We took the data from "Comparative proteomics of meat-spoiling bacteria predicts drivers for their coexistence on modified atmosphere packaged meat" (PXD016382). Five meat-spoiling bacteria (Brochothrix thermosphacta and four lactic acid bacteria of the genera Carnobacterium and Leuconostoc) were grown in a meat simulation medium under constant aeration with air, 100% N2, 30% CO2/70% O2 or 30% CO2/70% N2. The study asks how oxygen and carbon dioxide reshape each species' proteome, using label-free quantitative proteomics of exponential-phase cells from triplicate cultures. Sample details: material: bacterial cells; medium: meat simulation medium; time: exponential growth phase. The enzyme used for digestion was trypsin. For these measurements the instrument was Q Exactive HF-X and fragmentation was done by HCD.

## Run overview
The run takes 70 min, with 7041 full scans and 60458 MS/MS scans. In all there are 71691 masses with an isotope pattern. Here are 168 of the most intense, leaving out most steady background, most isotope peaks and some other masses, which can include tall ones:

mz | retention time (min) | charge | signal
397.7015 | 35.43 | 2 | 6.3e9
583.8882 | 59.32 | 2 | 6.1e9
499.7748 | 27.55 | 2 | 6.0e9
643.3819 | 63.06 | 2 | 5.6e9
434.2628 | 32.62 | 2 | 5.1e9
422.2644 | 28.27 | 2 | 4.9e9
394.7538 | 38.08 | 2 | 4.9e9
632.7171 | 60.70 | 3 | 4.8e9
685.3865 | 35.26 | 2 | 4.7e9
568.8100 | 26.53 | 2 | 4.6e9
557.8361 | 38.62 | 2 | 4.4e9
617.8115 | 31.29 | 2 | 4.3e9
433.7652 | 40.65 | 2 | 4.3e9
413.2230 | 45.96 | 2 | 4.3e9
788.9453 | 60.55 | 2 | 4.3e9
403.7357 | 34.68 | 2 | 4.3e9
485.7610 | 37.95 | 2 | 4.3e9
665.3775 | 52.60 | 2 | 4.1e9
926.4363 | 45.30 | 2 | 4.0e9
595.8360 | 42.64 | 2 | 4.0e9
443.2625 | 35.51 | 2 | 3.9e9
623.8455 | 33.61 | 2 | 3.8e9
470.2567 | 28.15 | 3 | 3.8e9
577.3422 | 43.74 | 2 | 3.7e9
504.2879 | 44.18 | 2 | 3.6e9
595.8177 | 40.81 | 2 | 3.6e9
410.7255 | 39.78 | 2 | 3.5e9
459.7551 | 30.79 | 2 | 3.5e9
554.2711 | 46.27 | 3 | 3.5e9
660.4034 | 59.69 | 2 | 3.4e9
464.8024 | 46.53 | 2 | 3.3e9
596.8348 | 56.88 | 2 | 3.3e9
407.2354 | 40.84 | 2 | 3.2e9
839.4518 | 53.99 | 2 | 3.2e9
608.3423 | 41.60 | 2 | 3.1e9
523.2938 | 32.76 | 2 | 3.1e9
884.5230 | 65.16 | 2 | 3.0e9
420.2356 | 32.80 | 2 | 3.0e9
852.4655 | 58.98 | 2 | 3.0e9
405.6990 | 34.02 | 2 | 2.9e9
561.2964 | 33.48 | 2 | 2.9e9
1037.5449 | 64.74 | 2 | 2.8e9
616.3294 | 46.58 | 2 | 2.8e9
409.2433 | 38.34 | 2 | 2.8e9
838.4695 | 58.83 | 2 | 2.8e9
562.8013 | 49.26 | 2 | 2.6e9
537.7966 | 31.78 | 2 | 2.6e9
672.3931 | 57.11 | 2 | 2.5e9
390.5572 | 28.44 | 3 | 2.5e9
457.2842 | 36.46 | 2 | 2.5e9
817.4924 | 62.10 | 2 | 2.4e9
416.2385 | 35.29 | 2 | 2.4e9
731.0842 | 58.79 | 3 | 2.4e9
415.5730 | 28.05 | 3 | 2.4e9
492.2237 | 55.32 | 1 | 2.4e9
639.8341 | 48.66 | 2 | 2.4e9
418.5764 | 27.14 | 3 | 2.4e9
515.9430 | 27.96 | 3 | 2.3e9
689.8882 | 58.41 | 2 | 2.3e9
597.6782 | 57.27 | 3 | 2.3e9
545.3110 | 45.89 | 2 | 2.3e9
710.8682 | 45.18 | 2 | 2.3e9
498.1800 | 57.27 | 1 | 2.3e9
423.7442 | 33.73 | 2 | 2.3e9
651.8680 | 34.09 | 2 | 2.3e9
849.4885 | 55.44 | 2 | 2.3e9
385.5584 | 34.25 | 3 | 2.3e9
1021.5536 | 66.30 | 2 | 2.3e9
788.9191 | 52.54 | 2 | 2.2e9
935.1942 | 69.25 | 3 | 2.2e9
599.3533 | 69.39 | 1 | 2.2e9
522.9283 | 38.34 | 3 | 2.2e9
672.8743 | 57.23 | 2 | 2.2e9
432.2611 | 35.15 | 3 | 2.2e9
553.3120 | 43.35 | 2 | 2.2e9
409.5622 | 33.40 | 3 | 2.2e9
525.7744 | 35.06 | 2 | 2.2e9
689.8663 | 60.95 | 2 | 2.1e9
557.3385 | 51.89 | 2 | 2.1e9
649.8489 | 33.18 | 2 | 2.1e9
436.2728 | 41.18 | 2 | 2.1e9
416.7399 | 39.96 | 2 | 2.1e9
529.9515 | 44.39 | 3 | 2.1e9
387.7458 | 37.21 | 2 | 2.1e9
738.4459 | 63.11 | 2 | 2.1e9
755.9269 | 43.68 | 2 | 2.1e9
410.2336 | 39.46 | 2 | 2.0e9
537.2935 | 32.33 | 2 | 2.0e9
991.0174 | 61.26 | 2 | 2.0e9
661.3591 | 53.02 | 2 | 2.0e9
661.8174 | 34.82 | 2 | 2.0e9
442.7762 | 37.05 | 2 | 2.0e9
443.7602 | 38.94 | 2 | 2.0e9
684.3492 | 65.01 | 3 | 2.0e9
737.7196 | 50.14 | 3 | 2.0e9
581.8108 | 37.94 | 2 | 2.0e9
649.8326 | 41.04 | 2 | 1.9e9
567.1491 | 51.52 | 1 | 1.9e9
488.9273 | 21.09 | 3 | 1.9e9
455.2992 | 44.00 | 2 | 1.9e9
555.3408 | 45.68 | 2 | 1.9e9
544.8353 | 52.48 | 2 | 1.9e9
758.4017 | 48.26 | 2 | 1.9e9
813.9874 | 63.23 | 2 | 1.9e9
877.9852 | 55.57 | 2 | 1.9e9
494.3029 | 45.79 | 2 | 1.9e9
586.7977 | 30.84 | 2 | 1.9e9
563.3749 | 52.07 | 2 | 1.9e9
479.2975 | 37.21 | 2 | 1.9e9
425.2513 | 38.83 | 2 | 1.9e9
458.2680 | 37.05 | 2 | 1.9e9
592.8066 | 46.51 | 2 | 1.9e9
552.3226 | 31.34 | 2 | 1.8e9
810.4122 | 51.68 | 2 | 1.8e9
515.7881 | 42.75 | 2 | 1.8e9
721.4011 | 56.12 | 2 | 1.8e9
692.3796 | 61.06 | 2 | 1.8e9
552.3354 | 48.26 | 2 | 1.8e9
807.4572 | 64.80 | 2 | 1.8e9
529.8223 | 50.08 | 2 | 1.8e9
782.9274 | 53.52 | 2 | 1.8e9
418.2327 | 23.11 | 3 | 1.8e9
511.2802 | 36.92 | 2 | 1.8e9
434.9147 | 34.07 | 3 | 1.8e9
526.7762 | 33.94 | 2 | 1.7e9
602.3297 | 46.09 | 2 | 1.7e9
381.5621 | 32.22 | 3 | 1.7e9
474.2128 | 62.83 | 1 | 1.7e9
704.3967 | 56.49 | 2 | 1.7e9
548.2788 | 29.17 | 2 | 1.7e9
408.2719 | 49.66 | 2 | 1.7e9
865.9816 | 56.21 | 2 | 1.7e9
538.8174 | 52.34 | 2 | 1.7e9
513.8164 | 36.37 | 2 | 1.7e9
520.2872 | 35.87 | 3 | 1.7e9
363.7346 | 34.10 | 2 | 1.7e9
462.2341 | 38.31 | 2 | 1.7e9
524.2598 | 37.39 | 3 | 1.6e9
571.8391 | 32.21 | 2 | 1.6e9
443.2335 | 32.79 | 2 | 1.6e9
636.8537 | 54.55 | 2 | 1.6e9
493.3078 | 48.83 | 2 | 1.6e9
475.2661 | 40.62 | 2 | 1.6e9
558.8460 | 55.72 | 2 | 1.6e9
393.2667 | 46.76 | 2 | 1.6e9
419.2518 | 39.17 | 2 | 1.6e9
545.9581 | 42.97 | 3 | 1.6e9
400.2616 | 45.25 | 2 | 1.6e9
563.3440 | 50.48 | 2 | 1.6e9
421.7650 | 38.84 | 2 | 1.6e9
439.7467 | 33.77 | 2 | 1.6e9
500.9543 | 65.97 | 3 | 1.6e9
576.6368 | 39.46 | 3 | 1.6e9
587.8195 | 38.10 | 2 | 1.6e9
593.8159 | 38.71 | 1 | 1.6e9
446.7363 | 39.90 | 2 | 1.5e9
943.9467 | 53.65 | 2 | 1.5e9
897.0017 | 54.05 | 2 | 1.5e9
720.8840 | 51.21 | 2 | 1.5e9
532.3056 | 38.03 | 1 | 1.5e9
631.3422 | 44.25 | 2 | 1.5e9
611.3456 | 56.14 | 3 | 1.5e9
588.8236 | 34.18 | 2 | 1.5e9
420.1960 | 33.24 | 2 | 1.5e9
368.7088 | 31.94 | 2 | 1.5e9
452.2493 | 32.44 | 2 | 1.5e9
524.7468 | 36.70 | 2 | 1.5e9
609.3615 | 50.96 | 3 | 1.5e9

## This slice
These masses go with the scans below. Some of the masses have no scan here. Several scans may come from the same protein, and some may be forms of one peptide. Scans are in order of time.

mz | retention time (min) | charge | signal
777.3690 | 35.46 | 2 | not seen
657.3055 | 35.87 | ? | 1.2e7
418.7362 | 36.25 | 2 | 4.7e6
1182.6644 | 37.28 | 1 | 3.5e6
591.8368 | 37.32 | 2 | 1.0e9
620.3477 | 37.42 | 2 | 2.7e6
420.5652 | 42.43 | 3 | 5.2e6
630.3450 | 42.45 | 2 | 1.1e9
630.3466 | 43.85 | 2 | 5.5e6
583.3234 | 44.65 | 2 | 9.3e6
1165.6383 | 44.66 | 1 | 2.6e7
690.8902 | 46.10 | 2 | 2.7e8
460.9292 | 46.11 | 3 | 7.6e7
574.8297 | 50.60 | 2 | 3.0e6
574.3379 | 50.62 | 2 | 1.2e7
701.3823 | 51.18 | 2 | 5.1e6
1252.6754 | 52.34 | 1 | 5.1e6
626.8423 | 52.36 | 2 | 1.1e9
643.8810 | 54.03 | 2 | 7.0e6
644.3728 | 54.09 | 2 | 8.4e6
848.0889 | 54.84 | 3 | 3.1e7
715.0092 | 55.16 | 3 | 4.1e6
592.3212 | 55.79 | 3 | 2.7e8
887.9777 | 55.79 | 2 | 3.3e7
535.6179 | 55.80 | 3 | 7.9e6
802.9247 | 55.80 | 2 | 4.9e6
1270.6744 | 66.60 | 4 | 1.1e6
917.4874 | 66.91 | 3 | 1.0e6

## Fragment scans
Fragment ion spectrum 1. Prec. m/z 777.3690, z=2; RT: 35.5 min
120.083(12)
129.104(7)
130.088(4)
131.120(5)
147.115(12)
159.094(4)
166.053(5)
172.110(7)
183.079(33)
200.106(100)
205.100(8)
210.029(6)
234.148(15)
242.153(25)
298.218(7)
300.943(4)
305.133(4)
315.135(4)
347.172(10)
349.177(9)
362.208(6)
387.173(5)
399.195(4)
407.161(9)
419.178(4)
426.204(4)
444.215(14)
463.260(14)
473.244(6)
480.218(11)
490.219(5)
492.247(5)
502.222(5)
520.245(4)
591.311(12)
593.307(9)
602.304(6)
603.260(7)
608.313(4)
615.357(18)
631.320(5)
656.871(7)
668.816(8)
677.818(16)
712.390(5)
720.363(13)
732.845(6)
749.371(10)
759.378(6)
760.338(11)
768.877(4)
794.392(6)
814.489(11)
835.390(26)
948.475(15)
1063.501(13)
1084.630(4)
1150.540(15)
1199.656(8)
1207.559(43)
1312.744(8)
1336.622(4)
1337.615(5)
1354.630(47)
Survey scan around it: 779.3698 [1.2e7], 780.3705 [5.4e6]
Peak identities: 147.115 y(1), 234.148 y(2), 362.208 y(3), 463.260 y(4), 591.311 y(5), 720.363 y(6), 835.390 y(7), 948.475 y(8), 1063.501 y(9), 1150.540 y(10), 1207.559 y(11), 1354.630 y(12), 677.818 y(12)^2, 200.106 b(2), 347.172 b(3), 129.104 y(1)-H2O, 130.088 y(1)-NH3, 1336.622 y(12)-H2O, 1337.615 y(12)-NH3, 668.816 y(12)-H2O^2, 732.845 y(13)-H2O^2, 183.079 b(2)-NH3, 387.173 b(4)-NH3, 172.110 a(2), 205.100 FG internal, 407.161 FGSD internal, 120.083 F immonium
ID: AQFGSDLDEQTQSK (99%)

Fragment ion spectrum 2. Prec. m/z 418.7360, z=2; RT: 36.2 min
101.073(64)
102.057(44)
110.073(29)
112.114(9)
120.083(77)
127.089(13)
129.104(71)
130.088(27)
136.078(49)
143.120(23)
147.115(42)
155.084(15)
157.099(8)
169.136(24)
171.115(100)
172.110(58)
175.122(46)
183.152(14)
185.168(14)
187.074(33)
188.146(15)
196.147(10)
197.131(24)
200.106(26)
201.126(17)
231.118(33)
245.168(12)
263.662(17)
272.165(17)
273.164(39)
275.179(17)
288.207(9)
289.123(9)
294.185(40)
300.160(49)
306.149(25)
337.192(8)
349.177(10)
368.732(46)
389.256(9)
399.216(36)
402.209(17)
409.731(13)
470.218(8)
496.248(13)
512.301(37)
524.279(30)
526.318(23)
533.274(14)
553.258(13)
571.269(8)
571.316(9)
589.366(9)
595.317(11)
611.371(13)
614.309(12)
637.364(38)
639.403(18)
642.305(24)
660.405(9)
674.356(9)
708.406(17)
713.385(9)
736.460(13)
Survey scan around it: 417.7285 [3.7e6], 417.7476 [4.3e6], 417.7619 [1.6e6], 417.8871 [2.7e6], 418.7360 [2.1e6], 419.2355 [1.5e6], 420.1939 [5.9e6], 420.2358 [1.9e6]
Peak identities: 147.115 y(1), 294.185 y(2), 524.279 y(4), 637.364 y(5), 708.406 y(6), 200.106 b(2), 129.104 y(1)-H2O, 130.088 y(1)-NH3, 101.073 a(1), 172.110 a(2), 409.731 p-H2O^2, 102.057 E immonium, 120.083 F immonium
ID: (cam)-AAITEFK (85%)

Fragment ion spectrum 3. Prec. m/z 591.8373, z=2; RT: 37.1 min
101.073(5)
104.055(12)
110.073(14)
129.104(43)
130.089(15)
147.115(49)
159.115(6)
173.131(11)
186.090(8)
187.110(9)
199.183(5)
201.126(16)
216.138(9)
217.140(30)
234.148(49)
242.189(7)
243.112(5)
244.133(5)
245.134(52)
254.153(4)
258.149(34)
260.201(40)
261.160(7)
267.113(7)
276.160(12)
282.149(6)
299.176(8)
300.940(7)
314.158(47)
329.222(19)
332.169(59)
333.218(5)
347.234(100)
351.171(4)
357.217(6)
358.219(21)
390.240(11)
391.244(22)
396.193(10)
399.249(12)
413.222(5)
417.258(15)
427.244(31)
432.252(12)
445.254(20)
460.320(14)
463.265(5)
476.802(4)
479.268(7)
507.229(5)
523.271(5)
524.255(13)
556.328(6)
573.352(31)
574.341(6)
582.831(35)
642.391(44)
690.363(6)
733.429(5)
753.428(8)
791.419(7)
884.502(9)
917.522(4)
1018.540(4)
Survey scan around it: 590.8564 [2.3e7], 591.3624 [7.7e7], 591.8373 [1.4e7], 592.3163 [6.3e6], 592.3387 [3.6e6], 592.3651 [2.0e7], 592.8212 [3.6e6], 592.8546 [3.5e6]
Peak identities: 147.115 y(1), 276.160 y(2), 432.252 y(4), 642.391 y(6), 884.502 y(8), 186.090 b(2), 299.176 b(3), 413.222 b(4), 129.104 y(1)-H2O, 130.089 y(1)-NH3, 258.149 y(2)-H2O, 357.217 y(3)-H2O, 753.428 y(7)-NH3, 282.149 b(3)-NH3, 396.193 b(4)-NH3, 523.271 b(5)-H2O, 524.255 b(5)-NH3, 791.419 b(8)-NH3, 1018.540 b(10)-H2O, 101.073 a(1), 582.831 p-H2O^2
ID: QGLNQPLGVEK (99%)

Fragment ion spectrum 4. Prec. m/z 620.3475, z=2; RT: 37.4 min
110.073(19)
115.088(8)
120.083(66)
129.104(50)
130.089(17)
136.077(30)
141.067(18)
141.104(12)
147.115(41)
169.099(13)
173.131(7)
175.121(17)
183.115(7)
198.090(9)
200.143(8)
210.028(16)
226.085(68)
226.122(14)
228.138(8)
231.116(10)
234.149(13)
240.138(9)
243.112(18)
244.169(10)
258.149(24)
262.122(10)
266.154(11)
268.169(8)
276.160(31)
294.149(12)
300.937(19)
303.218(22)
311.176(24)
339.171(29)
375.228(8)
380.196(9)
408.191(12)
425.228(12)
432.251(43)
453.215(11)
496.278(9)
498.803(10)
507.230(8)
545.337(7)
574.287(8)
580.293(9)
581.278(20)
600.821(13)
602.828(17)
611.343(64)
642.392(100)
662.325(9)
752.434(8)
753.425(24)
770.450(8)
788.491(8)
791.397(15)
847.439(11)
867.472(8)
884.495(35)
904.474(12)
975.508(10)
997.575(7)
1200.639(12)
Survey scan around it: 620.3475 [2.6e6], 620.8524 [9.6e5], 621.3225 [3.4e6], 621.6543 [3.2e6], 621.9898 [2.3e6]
Peak identities: 147.115 y(1), 276.160 y(2), 375.228 y(3), 432.251 y(4), 545.337 y(5), 642.392 y(6), 770.450 y(7), 884.495 y(8), 997.575 y(9), 243.112 b(2), 129.104 y(1)-H2O, 130.089 y(1)-NH3, 258.149 y(2)-H2O, 752.434 y(7)-H2O, 753.425 y(7)-NH3, 867.472 y(8)-NH3, 226.085 b(2)-NH3, 339.171 b(3)-NH3, 453.215 b(4)-NH3, 580.293 b(5)-H2O, 581.278 b(5)-NH3, 611.343 p-H2O^2, 200.143 LN-CO internal, 226.122 QP internal, 228.138 LN internal, 268.169 PLG internal
ID: (cam)-QGLNQPLGVEK (25%)

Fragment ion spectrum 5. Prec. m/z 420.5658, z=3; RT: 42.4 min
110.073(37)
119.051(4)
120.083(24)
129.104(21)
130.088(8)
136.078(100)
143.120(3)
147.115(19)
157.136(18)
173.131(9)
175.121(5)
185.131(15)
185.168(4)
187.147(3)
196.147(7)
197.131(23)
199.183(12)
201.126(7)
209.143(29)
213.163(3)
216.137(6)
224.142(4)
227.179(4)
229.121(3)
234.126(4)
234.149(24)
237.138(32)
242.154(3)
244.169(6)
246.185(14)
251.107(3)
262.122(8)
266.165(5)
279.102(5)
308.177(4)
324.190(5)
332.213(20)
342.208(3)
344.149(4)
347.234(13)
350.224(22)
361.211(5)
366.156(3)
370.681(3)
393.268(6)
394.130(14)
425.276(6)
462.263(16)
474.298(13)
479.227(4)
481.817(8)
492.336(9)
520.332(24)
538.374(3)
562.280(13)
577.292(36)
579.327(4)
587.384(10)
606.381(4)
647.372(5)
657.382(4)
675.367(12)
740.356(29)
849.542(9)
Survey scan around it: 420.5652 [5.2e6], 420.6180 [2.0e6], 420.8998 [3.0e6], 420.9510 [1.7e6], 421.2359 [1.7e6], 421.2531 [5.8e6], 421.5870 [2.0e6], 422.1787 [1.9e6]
Peak identities: 147.115 y(1), 234.149 y(2), 347.234 y(3), 462.263 y(4), 577.292 y(5), 740.356 y(6), 370.681 y(6)^2, 237.138 b(2), 350.224 b(3), 520.332 b(5), 129.104 y(1)-H2O, 130.088 y(1)-NH3, 216.137 y(2)-H2O, 332.213 b(3)-H2O, 209.143 a(2), 492.336 a(5), 157.136 LA-CO internal, 173.131 LS-CO internal, 185.131 LA internal, 185.168 VL-CO internal, 201.126 LS internal, 213.163 VL internal, 229.121 DL internal, 251.107 YD-CO internal, 279.102 YD internal, 344.149 DDL internal, 394.130 YDD internal, 110.073 H immonium, 136.078 Y immonium
ID: HVLAVYDDLSK (99%)
Further peaks fit a co-eluting peptide: VPHGGGGIILDVK (3+, m/z 421.25): 197.131 b(2), 246.185 y(2), 361.211 y(3), 474.298 y(4), 562.280 b(7), 587.384 y(5), 675.367 b(8)

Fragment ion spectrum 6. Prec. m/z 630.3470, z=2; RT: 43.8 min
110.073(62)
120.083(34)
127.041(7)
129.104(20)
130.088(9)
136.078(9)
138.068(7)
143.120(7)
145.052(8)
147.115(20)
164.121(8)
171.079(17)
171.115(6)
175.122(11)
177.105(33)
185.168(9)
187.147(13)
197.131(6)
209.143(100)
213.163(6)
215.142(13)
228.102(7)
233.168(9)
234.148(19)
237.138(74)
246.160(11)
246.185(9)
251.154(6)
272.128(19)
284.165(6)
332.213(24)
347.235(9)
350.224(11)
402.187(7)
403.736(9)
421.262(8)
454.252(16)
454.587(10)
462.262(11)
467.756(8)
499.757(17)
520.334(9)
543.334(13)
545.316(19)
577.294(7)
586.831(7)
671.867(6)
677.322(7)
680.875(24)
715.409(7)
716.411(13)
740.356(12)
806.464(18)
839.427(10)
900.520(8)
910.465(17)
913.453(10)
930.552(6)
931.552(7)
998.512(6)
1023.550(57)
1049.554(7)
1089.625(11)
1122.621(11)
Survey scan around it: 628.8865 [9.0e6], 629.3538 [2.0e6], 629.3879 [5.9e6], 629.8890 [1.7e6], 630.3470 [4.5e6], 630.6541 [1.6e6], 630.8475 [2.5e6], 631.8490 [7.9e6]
Same neutral mass as scan 5, at another charge. Shared peaks include scan 5's b(3), b(5), y(1), y(2), y(3), y(4), y(5) and y(6).
Peak identities: 147.115 y(1), 234.148 y(2), 347.235 y(3), 462.262 y(4), 577.294 y(5), 740.356 y(6), 839.427 y(7), 910.465 y(8), 1023.550 y(9), 1122.621 y(10), 237.138 b(2), 350.224 b(3), 421.262 b(4), 520.334 b(5), 913.453 b(8), 129.104 y(1)-H2O, 130.088 y(1)-NH3, 332.213 b(3)-H2O, 209.143 a(2), 143.120 AV-CO internal, 171.115 AV internal, 185.168 VL-CO internal, 213.163 VL internal, 110.073 H immonium, 136.078 Y immonium
ID: HVLAVYDDLSK (99%)

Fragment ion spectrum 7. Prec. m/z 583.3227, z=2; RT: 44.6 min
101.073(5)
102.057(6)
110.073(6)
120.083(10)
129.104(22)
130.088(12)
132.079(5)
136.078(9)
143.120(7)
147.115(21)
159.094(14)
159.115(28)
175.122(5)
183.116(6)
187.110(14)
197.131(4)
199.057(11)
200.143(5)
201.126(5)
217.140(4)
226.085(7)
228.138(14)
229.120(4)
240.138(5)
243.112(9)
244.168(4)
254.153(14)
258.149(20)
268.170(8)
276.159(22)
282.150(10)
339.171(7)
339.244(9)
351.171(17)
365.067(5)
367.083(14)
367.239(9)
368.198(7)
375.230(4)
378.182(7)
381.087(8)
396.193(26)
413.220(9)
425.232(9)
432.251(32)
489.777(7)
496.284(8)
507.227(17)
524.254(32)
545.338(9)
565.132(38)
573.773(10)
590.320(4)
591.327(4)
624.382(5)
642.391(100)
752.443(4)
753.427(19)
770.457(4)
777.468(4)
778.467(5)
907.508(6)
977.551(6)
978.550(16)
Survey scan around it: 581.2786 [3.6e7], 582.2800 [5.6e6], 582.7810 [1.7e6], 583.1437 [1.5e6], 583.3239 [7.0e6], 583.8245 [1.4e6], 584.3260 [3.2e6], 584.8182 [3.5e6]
Against scan 3, this peptide measures about 17.03 Da lighter. Shared peaks include scan 3's y(1), y(2), y(4) and y(6). Shifted by that mass: that scan's b(3) to 282.150, b(4) to 396.193.
Peak identities: 147.115 y(1), 276.159 y(2), 375.230 y(3), 432.251 y(4), 545.338 y(5), 642.391 y(6), 770.457 y(7), 282.150 b(3), 396.193 b(4), 524.254 b(5), 129.104 y(1)-H2O, 130.088 y(1)-NH3, 258.149 y(2)-H2O, 624.382 y(6)-H2O, 752.443 y(7)-H2O, 753.427 y(7)-NH3, 378.182 b(4)-H2O, 507.227 b(5)-NH3, 254.153 a(3), 368.198 a(4), 200.143 LN-CO internal, 201.126 VE-CO internal, 228.138 LN internal, 229.120 VE internal, 243.112 NQ internal, 268.170 PLG internal, 367.239 PLGV internal, 413.220 GLNQ internal, 496.284 PLGVE internal, 101.073 Q immonium, 102.057 E immonium
ID: (pyro)-QGLNQPLGVEK (99%)

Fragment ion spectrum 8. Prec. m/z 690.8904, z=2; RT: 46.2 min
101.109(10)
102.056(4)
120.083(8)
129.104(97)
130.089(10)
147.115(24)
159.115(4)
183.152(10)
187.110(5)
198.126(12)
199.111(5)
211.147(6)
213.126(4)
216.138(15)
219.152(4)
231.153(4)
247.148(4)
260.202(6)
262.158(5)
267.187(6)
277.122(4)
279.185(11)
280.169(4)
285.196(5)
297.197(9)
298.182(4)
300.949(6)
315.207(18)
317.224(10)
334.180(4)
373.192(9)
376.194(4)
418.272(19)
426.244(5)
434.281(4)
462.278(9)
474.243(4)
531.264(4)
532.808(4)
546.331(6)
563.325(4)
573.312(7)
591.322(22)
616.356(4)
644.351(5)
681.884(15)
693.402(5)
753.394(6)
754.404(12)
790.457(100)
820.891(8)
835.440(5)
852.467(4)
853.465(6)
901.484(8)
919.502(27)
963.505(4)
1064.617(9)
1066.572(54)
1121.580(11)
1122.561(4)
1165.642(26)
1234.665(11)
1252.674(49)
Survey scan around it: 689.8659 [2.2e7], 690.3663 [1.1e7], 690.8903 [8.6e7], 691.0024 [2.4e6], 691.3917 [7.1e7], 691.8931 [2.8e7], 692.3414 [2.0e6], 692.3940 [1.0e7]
Peak identities: 147.115 y(1), 260.202 y(2), 317.224 y(3), 418.272 y(4), 546.331 y(5), 693.402 y(6), 790.457 y(7), 919.502 y(8), 1066.572 y(9), 1165.642 y(10), 1252.674 y(11), 216.138 b(2), 315.207 b(3), 462.278 b(4), 591.322 b(5), 835.440 b(7), 963.505 b(8), 1121.580 b(10), 1234.665 b(11), 129.104 y(1)-H2O, 130.089 y(1)-NH3, 901.484 y(8)-H2O, 198.126 b(2)-H2O, 199.111 b(2)-NH3, 297.197 b(3)-H2O, 298.182 b(3)-NH3, 573.312 b(5)-H2O, 101.109 a(1), 434.281 a(4), 563.325 a(5), 681.884 p-H2O^2, 159.115 SV-CO internal, 187.110 SV internal, 219.152 VF-CO internal, 247.148 VF internal, 277.122 FE internal, 334.180 SVF internal, 373.192 PFQ internal, 376.194 VFE internal, 474.243 PFQT internal, 531.264 PFQTG internal, 644.351 PFQTGI internal, 102.056 E immonium, 120.083 F immonium
ID: KSVFEPFQTGIK (99%)

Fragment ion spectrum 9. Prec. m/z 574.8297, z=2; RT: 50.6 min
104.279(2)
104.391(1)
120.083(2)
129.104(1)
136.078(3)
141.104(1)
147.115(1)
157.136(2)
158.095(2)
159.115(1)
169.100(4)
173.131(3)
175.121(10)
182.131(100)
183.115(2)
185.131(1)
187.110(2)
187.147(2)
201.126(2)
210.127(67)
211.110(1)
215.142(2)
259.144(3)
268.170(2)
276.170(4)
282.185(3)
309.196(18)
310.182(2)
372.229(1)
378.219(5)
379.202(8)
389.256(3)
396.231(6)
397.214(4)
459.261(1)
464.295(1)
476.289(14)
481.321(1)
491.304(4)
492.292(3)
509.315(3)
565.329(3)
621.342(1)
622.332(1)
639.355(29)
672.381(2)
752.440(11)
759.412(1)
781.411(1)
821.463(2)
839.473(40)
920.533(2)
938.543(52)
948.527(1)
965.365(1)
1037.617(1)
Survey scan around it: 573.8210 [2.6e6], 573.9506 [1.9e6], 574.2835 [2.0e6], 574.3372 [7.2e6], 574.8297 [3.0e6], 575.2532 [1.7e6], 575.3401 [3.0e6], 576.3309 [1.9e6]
Peak identities: 175.121 y(1), 276.170 y(2), 389.256 y(3), 476.289 y(4), 639.355 y(5), 752.440 y(6), 839.473 y(7), 938.543 y(8), 1037.617 y(9), 211.110 b(2), 310.182 b(3), 397.214 b(4), 158.095 y(1)-NH3, 259.144 y(2)-NH3, 372.229 y(3)-NH3, 459.261 y(4)-NH3, 621.342 y(5)-H2O, 622.332 y(5)-NH3, 821.463 y(7)-H2O, 920.533 y(8)-H2O, 379.202 b(4)-H2O, 492.292 b(5)-H2O, 183.115 a(2), 282.185 a(3), 159.115 VS-CO internal, 169.100 VS-H2O internal, 173.131 SL-CO internal, 187.110 VS internal, 187.147 LT-CO internal, 201.126 SL internal, 215.142 LT internal, 136.078 Y immonium
ID: (pyro)-QVVSLYSLTR (99%)

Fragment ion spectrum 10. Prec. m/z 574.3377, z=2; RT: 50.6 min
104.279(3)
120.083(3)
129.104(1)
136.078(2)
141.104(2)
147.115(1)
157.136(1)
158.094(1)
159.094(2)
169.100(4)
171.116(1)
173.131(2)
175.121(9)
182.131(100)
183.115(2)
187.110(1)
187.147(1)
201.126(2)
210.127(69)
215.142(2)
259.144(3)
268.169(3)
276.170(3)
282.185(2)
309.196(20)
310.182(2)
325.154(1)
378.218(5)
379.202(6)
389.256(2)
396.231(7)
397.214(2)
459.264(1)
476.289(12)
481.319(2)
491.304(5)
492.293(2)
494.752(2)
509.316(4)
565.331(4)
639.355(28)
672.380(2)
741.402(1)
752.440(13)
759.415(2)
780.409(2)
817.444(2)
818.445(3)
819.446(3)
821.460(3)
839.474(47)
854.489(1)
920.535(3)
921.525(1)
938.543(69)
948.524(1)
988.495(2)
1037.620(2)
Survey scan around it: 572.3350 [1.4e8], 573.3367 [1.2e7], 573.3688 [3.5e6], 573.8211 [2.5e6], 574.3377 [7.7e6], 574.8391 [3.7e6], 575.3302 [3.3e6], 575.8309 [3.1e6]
Peak identities: no ion series assigned
ID: unassigned

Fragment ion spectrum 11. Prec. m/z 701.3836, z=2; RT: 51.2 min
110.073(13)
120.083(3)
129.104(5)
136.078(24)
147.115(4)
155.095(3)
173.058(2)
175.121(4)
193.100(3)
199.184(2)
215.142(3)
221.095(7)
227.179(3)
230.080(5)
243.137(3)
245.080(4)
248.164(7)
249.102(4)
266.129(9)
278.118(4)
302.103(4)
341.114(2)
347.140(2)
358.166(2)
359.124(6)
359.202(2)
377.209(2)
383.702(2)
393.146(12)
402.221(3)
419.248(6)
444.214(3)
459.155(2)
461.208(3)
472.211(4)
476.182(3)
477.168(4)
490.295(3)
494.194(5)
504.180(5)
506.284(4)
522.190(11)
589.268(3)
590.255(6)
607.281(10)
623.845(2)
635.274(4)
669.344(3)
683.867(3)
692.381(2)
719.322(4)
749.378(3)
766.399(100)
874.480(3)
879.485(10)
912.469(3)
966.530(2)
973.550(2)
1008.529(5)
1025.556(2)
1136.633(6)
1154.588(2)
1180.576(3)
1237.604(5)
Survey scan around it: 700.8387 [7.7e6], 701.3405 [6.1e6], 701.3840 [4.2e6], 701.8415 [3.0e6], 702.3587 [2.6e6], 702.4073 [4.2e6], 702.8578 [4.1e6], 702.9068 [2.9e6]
Peak identities: 147.115 y(1), 248.164 y(2), 377.209 y(3), 490.295 y(4), 966.530 y(8), 1136.633 y(10), 266.129 b(2), 912.469 b(8), 1025.556 b(9), 129.104 y(1)-H2O, 359.202 y(3)-H2O, 623.845 y(11)-H2O^2, 249.102 b(2)-NH3, 1008.529 b(9)-NH3, 692.381 p-H2O^2, 110.073 H immonium, 120.083 F immonium
ID: HQGLFDTIIETK (99%)

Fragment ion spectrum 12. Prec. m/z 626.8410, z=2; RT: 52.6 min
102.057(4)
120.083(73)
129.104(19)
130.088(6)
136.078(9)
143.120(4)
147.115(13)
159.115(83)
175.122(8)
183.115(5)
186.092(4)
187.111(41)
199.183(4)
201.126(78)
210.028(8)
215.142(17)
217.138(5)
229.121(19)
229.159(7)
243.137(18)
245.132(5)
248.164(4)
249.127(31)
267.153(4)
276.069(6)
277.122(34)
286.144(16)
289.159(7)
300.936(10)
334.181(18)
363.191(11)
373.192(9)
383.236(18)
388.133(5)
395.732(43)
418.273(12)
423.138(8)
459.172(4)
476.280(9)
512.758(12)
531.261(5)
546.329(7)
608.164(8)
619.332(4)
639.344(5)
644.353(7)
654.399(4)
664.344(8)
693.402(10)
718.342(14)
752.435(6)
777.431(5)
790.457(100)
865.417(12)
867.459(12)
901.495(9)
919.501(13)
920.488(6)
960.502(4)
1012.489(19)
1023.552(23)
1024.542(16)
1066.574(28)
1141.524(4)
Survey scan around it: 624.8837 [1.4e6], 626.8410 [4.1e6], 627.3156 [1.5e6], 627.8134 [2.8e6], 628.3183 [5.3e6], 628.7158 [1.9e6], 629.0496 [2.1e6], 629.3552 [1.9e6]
Against scan 8, the neutral mass is about 128.10 Da lighter. Shared peaks include that scan's y(1), y(4), y(5), y(6), y(7), y(8) and y(9). Moved by the same mass: scan 8's b(3) to 187.111 (b(2) here), b(4) to 334.181 (b(3) here).
Peak identities: 147.115 y(1), 418.273 y(4), 546.329 y(5), 693.402 y(6), 790.457 y(7), 395.732 y(7)^2, 919.501 y(8), 1066.574 y(9), 187.111 b(2), 334.181 b(3), 129.104 y(1)-H2O, 130.088 y(1)-NH3, 901.495 y(8)-H2O, 159.115 a(2), 217.138 PF-CO internal, 245.132 PF internal, 249.127 FE-CO internal, 277.122 FE internal, 373.192 PFQ internal, 531.261 PFQTG internal, 644.353 PFQTGI internal, 102.057 E immonium, 120.083 F immonium
ID: SVFEPFQTGIK (99%)

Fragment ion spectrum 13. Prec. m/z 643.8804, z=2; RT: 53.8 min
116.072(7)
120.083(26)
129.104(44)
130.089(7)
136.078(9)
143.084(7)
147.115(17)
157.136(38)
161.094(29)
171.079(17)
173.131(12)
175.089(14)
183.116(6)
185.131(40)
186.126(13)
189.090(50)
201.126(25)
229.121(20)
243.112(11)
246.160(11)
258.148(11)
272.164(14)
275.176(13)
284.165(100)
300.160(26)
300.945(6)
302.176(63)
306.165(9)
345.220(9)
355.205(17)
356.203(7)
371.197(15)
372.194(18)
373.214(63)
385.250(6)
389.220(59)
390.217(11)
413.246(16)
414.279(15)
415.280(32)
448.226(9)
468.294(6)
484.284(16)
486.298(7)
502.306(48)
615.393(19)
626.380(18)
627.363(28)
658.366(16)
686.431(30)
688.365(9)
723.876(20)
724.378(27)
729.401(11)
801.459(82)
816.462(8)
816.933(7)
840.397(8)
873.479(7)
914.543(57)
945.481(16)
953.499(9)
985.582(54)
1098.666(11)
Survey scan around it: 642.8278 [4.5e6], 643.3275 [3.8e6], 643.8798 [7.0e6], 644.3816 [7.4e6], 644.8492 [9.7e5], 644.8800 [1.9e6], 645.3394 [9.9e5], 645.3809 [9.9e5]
Peak identities: 147.115 y(1), 275.176 y(2), 389.220 y(3), 502.306 y(4), 615.393 y(5), 686.431 y(6), 801.459 y(7), 914.543 y(8), 985.582 y(9), 1098.666 y(10), 189.090 b(2), 302.176 b(3), 373.214 b(4), 486.298 b(5), 129.104 y(1)-H2O, 130.089 y(1)-NH3, 258.148 y(2)-NH3, 372.194 y(3)-NH3, 484.284 y(9)-H2O^2, 171.079 b(2)-H2O, 284.165 b(3)-H2O, 355.205 b(4)-H2O, 161.094 a(2), 345.220 a(4), 157.136 LA-CO internal, 173.131 SL-CO internal, 183.116 SL-H2O internal, 185.131 LA internal, 201.126 SL internal, 229.121 ID internal, 243.112 NQ internal, 272.164 SLA internal, 300.160 AID internal, 371.197 AIDA internal, 385.250 SLAI internal, 413.246 LAID internal
ID: TSLAIDAIINQK (99%)

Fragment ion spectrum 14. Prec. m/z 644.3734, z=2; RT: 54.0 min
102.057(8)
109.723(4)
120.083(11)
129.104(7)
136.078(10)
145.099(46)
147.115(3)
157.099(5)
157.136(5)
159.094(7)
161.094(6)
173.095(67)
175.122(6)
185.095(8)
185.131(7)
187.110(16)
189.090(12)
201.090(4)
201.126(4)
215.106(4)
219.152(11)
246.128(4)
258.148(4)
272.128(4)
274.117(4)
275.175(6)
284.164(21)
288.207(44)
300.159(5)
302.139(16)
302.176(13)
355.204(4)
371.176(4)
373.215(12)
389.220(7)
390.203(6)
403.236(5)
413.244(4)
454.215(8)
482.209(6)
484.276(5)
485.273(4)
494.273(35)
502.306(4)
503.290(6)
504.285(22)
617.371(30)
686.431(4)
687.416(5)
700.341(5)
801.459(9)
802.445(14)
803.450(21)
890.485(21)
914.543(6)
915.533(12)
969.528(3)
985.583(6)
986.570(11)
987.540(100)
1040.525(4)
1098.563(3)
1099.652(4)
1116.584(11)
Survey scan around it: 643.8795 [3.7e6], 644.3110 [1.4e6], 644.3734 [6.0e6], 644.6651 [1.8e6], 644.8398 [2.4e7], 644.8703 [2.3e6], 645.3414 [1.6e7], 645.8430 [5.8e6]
Compared with scan 13, this peptide measures about 0.99 Da heavier. The peaks in common include that scan's b(2), b(3), b(4), y(1) and y(2). Moved by the same mass: scan 13's y(3) to 390.203, y(4) to 503.290, y(6) to 687.416, y(7) to 802.445, y(8) to 915.533.
Peak identities: 147.115 y(1), 275.175 y(2), 390.203 y(3), 503.290 y(4), 687.416 y(6), 802.445 y(7), 915.533 y(8), 986.570 y(9), 1099.652 y(10), 189.090 b(2), 302.176 b(3), 373.215 b(4), 129.104 y(1)-H2O, 258.148 y(2)-NH3, 969.528 y(9)-NH3, 485.273 y(9)-NH3^2, 284.164 b(3)-H2O, 355.204 b(4)-H2O, 161.094 a(2)
ID: TSLAIDAIIN(deam)QK (80%)

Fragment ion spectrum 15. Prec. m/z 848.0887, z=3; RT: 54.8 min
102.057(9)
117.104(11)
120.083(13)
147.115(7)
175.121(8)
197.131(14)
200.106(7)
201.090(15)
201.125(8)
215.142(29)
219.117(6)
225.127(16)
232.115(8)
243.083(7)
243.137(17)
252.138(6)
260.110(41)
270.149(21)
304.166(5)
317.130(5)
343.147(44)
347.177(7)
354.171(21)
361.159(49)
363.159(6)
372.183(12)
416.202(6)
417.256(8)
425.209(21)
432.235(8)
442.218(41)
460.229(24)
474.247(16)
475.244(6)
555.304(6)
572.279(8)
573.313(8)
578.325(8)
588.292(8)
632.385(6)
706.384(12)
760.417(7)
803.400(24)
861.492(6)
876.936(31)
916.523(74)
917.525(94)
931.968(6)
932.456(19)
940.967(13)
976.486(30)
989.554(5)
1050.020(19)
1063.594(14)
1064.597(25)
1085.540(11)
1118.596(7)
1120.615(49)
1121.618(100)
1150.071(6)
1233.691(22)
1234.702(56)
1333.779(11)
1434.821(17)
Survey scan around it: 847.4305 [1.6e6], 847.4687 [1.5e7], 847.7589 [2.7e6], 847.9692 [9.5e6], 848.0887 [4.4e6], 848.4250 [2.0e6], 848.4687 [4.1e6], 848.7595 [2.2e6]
Peak identities: 175.121 y(1), 304.166 y(2), 632.385 y(5), 861.492 y(7), 989.554 y(8), 1118.596 y(9), 803.400 y(14)^2, 876.936 y(15)^2, 940.967 y(16)^2, 976.486 y(17)^2, 1050.020 y(18)^2, 1085.540 y(19)^2, 1150.071 y(20)^2, 243.137 b(2), 372.183 b(3), 931.968 y(16)-H2O^2, 932.456 y(16)-NH3^2, 225.127 b(2)-H2O, 354.171 b(3)-H2O, 425.209 b(4)-H2O, 572.279 b(5)-H2O, 102.057 a(1), 215.142 a(2), 347.177 FAQ internal, 120.083 F immonium
ID: ELEAFAQFGSDLDEQTQSKLER at M+1 (99%)

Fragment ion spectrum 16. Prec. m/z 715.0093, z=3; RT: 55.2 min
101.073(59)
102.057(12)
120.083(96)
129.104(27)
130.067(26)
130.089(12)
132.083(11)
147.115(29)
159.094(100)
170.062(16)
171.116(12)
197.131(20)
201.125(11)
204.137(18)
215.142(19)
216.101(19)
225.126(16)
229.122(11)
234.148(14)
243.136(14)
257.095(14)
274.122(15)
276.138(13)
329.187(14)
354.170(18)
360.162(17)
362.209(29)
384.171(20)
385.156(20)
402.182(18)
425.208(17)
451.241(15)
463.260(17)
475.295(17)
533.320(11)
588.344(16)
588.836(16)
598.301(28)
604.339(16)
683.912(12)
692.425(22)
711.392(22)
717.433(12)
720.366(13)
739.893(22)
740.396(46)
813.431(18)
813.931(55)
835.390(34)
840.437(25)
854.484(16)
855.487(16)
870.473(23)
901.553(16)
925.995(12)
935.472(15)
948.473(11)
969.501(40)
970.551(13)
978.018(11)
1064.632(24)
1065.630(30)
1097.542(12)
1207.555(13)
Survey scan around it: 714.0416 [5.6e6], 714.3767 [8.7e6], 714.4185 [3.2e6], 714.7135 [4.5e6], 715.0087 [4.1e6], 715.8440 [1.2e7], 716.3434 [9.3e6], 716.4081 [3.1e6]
Relative to scan 1, the neutral mass is about 589.28 Da heavier. Shared peaks include scan 1's y(1), y(2), y(3), y(4), y(6), y(7), y(8) and y(11).
Peak identities: 147.115 y(1), 234.148 y(2), 362.209 y(3), 463.260 y(4), 720.366 y(6), 835.390 y(7), 948.473 y(8), 1207.555 y(11), 243.136 b(2), 129.104 y(1)-H2O, 130.089 y(1)-NH3, 225.126 b(2)-H2O, 354.170 b(3)-H2O, 425.208 b(4)-H2O, 102.057 a(1), 215.142 a(2), 101.073 Q immonium, 120.083 F immonium
ID: ELEAFAQFGSDLDEQTQSK (99%)
Further peaks fit a co-eluting peptide: WSQLFGNDQPIHIEIGTGK (3+, m/z 714.04): 204.137 y(2), 274.122 b(2), 402.182 b(3), 475.295 y(5), 604.339 y(6), 854.484 y(8), 1064.632 y(10)

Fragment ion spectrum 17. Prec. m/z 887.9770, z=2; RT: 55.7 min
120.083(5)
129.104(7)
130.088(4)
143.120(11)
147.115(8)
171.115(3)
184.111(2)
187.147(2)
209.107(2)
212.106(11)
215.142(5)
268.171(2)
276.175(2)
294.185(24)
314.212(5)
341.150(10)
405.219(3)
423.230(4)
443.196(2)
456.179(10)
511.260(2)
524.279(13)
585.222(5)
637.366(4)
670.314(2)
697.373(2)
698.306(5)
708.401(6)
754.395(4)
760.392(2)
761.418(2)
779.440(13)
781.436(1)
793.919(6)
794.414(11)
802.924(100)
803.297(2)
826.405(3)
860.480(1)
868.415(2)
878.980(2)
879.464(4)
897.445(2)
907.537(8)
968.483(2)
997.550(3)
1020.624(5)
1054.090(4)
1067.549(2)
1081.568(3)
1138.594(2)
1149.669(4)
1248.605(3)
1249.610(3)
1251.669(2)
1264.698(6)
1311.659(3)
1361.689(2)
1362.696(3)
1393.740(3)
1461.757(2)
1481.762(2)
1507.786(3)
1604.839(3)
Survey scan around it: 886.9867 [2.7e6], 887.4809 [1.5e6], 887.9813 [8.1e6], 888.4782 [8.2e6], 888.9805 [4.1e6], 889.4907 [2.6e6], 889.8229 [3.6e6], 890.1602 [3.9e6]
Compared with scan 2, this peptide measures about 938.48 Da heavier. Shared peaks include that scan's y(1), y(2), y(4), y(5) and y(6). Moved by the same mass: that scan's b(2) to 1138.594 (b(11) here).
Peak identities: 147.115 y(1), 294.185 y(2), 423.230 y(3), 524.279 y(4), 637.366 y(5), 708.401 y(6), 779.440 y(7), 907.537 y(8), 1020.624 y(9), 1149.669 y(10), 1264.698 y(11), 1393.740 y(12), 697.373 y(12)^2, 1507.786 y(13), 754.395 y(13)^2, 1604.839 y(14), 802.924 y(14)^2, 171.115 b(2), 268.171 b(3), 511.260 b(5), 868.415 b(8), 1067.549 b(10), 1138.594 b(11), 1251.669 b(12), 1481.762 b(14), 129.104 y(1)-H2O, 130.088 y(1)-NH3, 276.175 y(2)-H2O, 405.219 y(3)-H2O, 793.919 y(14)-H2O^2, 794.414 y(14)-NH3^2, 143.120 a(2), 878.980 p-H2O^2, 879.464 p-NH3^2, 184.111 PN-CO internal, 187.147 IT-CO internal, 212.106 PN internal, 215.142 IT internal, 341.150 PNE internal, 456.179 PNED internal, 585.222 PNEDE internal, 698.306 PNEDEL internal, 120.083 F immonium
ID: GLPNEDELKAAITEFK (99%)

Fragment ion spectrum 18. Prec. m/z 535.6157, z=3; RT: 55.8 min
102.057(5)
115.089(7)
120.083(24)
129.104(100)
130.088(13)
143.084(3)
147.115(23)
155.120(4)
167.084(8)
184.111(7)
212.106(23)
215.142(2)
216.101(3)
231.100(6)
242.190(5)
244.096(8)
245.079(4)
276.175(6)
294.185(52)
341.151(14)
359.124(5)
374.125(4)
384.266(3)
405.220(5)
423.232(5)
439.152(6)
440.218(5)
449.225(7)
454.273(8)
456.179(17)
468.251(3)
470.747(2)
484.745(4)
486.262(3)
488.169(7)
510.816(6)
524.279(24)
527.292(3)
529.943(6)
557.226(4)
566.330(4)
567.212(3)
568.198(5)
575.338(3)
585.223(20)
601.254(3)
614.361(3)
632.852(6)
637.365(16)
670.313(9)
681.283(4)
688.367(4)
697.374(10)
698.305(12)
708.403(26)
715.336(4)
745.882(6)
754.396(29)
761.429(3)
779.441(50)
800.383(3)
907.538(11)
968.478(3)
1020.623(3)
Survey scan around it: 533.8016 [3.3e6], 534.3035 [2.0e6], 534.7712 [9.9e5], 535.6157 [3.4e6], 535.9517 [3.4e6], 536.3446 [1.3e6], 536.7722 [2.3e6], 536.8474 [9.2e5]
Against scan 17, the neutral mass is about 170.11 Da lighter. The two peak together, so the shorter may have broken off the longer in the ion source. Recurring here: scan 17's y(4), y(5), y(6), y(7), y(8), y(9), y(12)^2 and y(13)^2. Shifted by that mass: that scan's b(5) to 341.151 (b(3) here), b(8) to 698.305 (b(6) here), b(11) to 968.478 (b(9) here).
Peak identities: 147.115 y(1), 294.185 y(2), 423.232 y(3), 524.279 y(4), 637.365 y(5), 708.403 y(6), 779.441 y(7), 907.538 y(8), 454.273 y(8)^2, 1020.623 y(9), 510.816 y(9)^2, 575.338 y(10)^2, 632.852 y(11)^2, 697.374 y(12)^2, 754.396 y(13)^2, 212.106 b(2), 341.151 b(3), 456.179 b(4), 585.223 b(5), 698.305 b(6), 449.225 b(8)^2, 968.478 b(9), 484.745 b(9)^2, 129.104 y(1)-H2O, 130.088 y(1)-NH3, 276.175 y(2)-H2O, 405.220 y(3)-H2O, 761.429 y(7)-H2O, 566.330 y(10)-H2O^2, 688.367 y(12)-H2O^2, 745.882 y(13)-NH3^2, 439.152 b(4)-NH3, 567.212 b(5)-H2O, 568.198 b(5)-NH3, 681.283 b(6)-NH3, 440.218 b(8)-H2O^2, 184.111 a(2), 557.226 a(5), 670.313 a(6), 529.943 p-NH3^3, 115.089 AA-CO internal, 143.084 AA internal, 215.142 IT internal, 216.101 NE-CO internal, 231.100 TE internal, 242.190 LK internal, 244.096 NE internal, 245.079 ED internal, 359.124 NED internal, 374.125 EDE internal, 384.266 LKAA internal, 486.262 DELK internal, 488.169 NEDE internal, 102.057 E immonium, 120.083 F immonium
ID: PNEDELKAAITEFK (99%)

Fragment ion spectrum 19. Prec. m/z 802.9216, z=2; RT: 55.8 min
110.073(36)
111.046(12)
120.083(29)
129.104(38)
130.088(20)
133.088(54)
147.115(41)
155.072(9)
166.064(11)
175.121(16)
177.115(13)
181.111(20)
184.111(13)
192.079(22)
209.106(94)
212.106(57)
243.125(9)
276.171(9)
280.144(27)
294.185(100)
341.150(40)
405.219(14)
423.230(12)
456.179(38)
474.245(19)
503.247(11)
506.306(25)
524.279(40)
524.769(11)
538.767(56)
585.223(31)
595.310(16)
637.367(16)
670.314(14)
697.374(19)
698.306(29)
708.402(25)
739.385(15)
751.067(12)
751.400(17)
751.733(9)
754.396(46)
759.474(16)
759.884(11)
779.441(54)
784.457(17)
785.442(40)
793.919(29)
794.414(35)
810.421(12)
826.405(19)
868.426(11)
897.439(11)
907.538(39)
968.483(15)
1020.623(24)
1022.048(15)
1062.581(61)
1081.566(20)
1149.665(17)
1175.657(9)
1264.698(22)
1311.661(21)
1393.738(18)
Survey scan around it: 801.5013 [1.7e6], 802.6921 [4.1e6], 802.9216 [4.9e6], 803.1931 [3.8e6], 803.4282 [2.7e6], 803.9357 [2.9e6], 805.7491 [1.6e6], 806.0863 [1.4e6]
The same neutral mass as scan 18, at another charge and at about the same time. The peaks in common include scan 18's y(4), y(5), y(6), y(7), y(8), y(9), y(12)^2 and y(13)^2.
Peak identities: 147.115 y(1), 294.185 y(2), 423.230 y(3), 524.279 y(4), 637.367 y(5), 708.402 y(6), 779.441 y(7), 907.538 y(8), 1020.623 y(9), 1149.665 y(10), 1264.698 y(11), 1393.738 y(12), 697.374 y(12)^2, 754.396 y(13)^2, 212.106 b(2), 341.150 b(3), 456.179 b(4), 585.223 b(5), 698.306 b(6), 826.405 b(7), 897.439 b(8), 968.483 b(9), 1081.566 b(10), 1311.661 b(12), 129.104 y(1)-H2O, 130.088 y(1)-NH3, 405.219 y(3)-H2O, 184.111 a(2), 670.314 a(6), 793.919 p-H2O^2, 794.414 p-NH3^2, 120.083 F immonium
ID: PNEDELKAAITEFK (99%)

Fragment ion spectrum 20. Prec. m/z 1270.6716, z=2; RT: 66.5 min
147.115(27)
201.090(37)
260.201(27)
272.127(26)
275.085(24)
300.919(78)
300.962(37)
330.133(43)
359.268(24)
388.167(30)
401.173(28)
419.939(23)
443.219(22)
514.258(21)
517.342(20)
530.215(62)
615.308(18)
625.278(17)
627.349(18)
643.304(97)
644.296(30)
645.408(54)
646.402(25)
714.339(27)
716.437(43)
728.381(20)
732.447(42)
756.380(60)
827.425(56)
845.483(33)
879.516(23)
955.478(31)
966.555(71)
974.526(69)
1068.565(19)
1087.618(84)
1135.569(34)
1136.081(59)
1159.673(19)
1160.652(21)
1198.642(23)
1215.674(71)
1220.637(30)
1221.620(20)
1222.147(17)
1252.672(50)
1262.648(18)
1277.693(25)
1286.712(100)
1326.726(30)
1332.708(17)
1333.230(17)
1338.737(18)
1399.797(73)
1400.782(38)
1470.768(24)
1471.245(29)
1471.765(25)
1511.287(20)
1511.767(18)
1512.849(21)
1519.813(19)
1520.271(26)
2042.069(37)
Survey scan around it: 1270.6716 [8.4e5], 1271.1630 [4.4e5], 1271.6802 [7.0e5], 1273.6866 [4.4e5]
Peak identities: no ion series assigned
ID: unidentified

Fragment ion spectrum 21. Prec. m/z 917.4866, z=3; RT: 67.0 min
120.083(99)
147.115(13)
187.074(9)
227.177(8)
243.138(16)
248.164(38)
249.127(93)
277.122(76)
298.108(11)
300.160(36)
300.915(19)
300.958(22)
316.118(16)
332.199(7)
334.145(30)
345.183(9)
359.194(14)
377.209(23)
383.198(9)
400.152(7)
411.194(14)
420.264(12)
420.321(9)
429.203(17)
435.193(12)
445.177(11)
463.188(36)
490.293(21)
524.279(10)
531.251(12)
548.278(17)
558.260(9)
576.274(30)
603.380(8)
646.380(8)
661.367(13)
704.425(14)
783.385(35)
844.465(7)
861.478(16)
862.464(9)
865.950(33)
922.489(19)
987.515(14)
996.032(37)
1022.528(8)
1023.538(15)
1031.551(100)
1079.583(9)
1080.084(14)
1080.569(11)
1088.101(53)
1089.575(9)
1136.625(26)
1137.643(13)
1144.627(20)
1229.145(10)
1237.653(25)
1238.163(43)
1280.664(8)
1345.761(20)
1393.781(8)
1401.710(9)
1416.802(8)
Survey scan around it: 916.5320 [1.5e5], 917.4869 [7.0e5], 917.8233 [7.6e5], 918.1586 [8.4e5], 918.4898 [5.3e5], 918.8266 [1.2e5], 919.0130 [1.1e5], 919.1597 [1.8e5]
Relative to scan 11, this peptide measures about 1348.69 Da heavier. Shared peaks include scan 11's y(1), y(2), y(3), y(4) and y(10).
Peak identities: 147.115 y(1), 248.164 y(2), 377.209 y(3), 490.293 y(4), 603.380 y(5), 704.425 y(6), 1136.625 y(10), 865.950 y(15)^2, 922.489 y(16)^2, 996.032 y(17)^2, 1031.551 y(18)^2, 1088.101 y(19)^2, 1144.627 y(20)^2, 1237.653 y(22)^2, 277.122 b(2), 334.145 b(3), 463.188 b(4), 576.274 b(5), 359.194 y(3)-H2O, 987.515 y(17)-NH3^2, 1022.528 y(18)-H2O^2, 1079.583 y(19)-NH3^2, 1229.145 y(22)-NH3^2, 445.177 b(4)-H2O, 558.260 b(5)-H2O, 249.127 a(2), 435.193 a(4), 548.278 a(5), 187.074 EG internal, 227.177 LI internal, 243.138 EL internal, 298.108 EGE-H2O internal, 300.160 GEL internal, 316.118 EGE internal, 332.199 IAF internal, 429.203 EGEL internal, 120.083 F immonium, 1080.084 y(19)-NH3^2+i, 1238.163 y(22)^2+i
ID: FEGELIAFITNNHQGLFDTIIETK (98%)

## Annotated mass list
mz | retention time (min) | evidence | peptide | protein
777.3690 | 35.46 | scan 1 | AQFGSDLDEQTQSK | atpA
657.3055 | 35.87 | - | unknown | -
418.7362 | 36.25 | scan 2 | (cam)-AAITEFK | atpA
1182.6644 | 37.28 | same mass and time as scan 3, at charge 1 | QGLNQPLGVEK | atpA
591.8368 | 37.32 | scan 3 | QGLNQPLGVEK | atpA
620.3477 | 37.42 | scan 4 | (cam)-QGLNQPLGVEK (only a guess) | atpA, if the peptide is right
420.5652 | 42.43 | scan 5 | HVLAVYDDLSK | atpA
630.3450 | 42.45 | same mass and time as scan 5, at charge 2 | HVLAVYDDLSK | atpA
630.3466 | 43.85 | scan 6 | HVLAVYDDLSK | atpA
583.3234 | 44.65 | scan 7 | (pyro)-QGLNQPLGVEK | atpA
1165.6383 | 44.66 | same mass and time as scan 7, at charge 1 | (pyro)-QGLNQPLGVEK | atpA
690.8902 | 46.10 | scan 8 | KSVFEPFQTGIK | atpA
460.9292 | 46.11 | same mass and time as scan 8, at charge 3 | KSVFEPFQTGIK | atpA
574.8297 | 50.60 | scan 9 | (pyro)-QVVSLYSLTR | atpA
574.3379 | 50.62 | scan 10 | unknown | -
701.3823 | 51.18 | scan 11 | HQGLFDTIIETK | atpA
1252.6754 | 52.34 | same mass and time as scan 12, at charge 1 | SVFEPFQTGIK | atpA
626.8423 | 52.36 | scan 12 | SVFEPFQTGIK | atpA
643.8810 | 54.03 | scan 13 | TSLAIDAIINQK | atpA
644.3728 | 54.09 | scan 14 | TSLAIDAIIN(deam)QK (uncertain) | atpA, if the peptide is right
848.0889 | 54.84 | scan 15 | ELEAFAQFGSDLDEQTQSKLER at M+1 | atpA
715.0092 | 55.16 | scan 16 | ELEAFAQFGSDLDEQTQSK | atpA
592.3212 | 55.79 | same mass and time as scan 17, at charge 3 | GLPNEDELKAAITEFK | atpA
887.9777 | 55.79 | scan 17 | GLPNEDELKAAITEFK | atpA
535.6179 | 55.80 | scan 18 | PNEDELKAAITEFK | atpA
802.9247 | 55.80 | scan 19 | PNEDELKAAITEFK | atpA
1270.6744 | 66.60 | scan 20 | unknown | -
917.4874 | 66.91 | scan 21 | FEGELIAFITNNHQGLFDTIIETK | atpA

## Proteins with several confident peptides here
- Scans 1, 2, 3, 5, 6, 7, 8, 9, 11, 12, 13, 15, 16, 17, 18, 19 and 21: 14 peptides of ATP synthase subunit alpha (atpA, A0A1D2K0N9). These scans cover residues 140-151, 176-187, 255-265, 391-412, 422-442 and 456-495 of its 503 residues. Scans 4 and 14 may belong here too.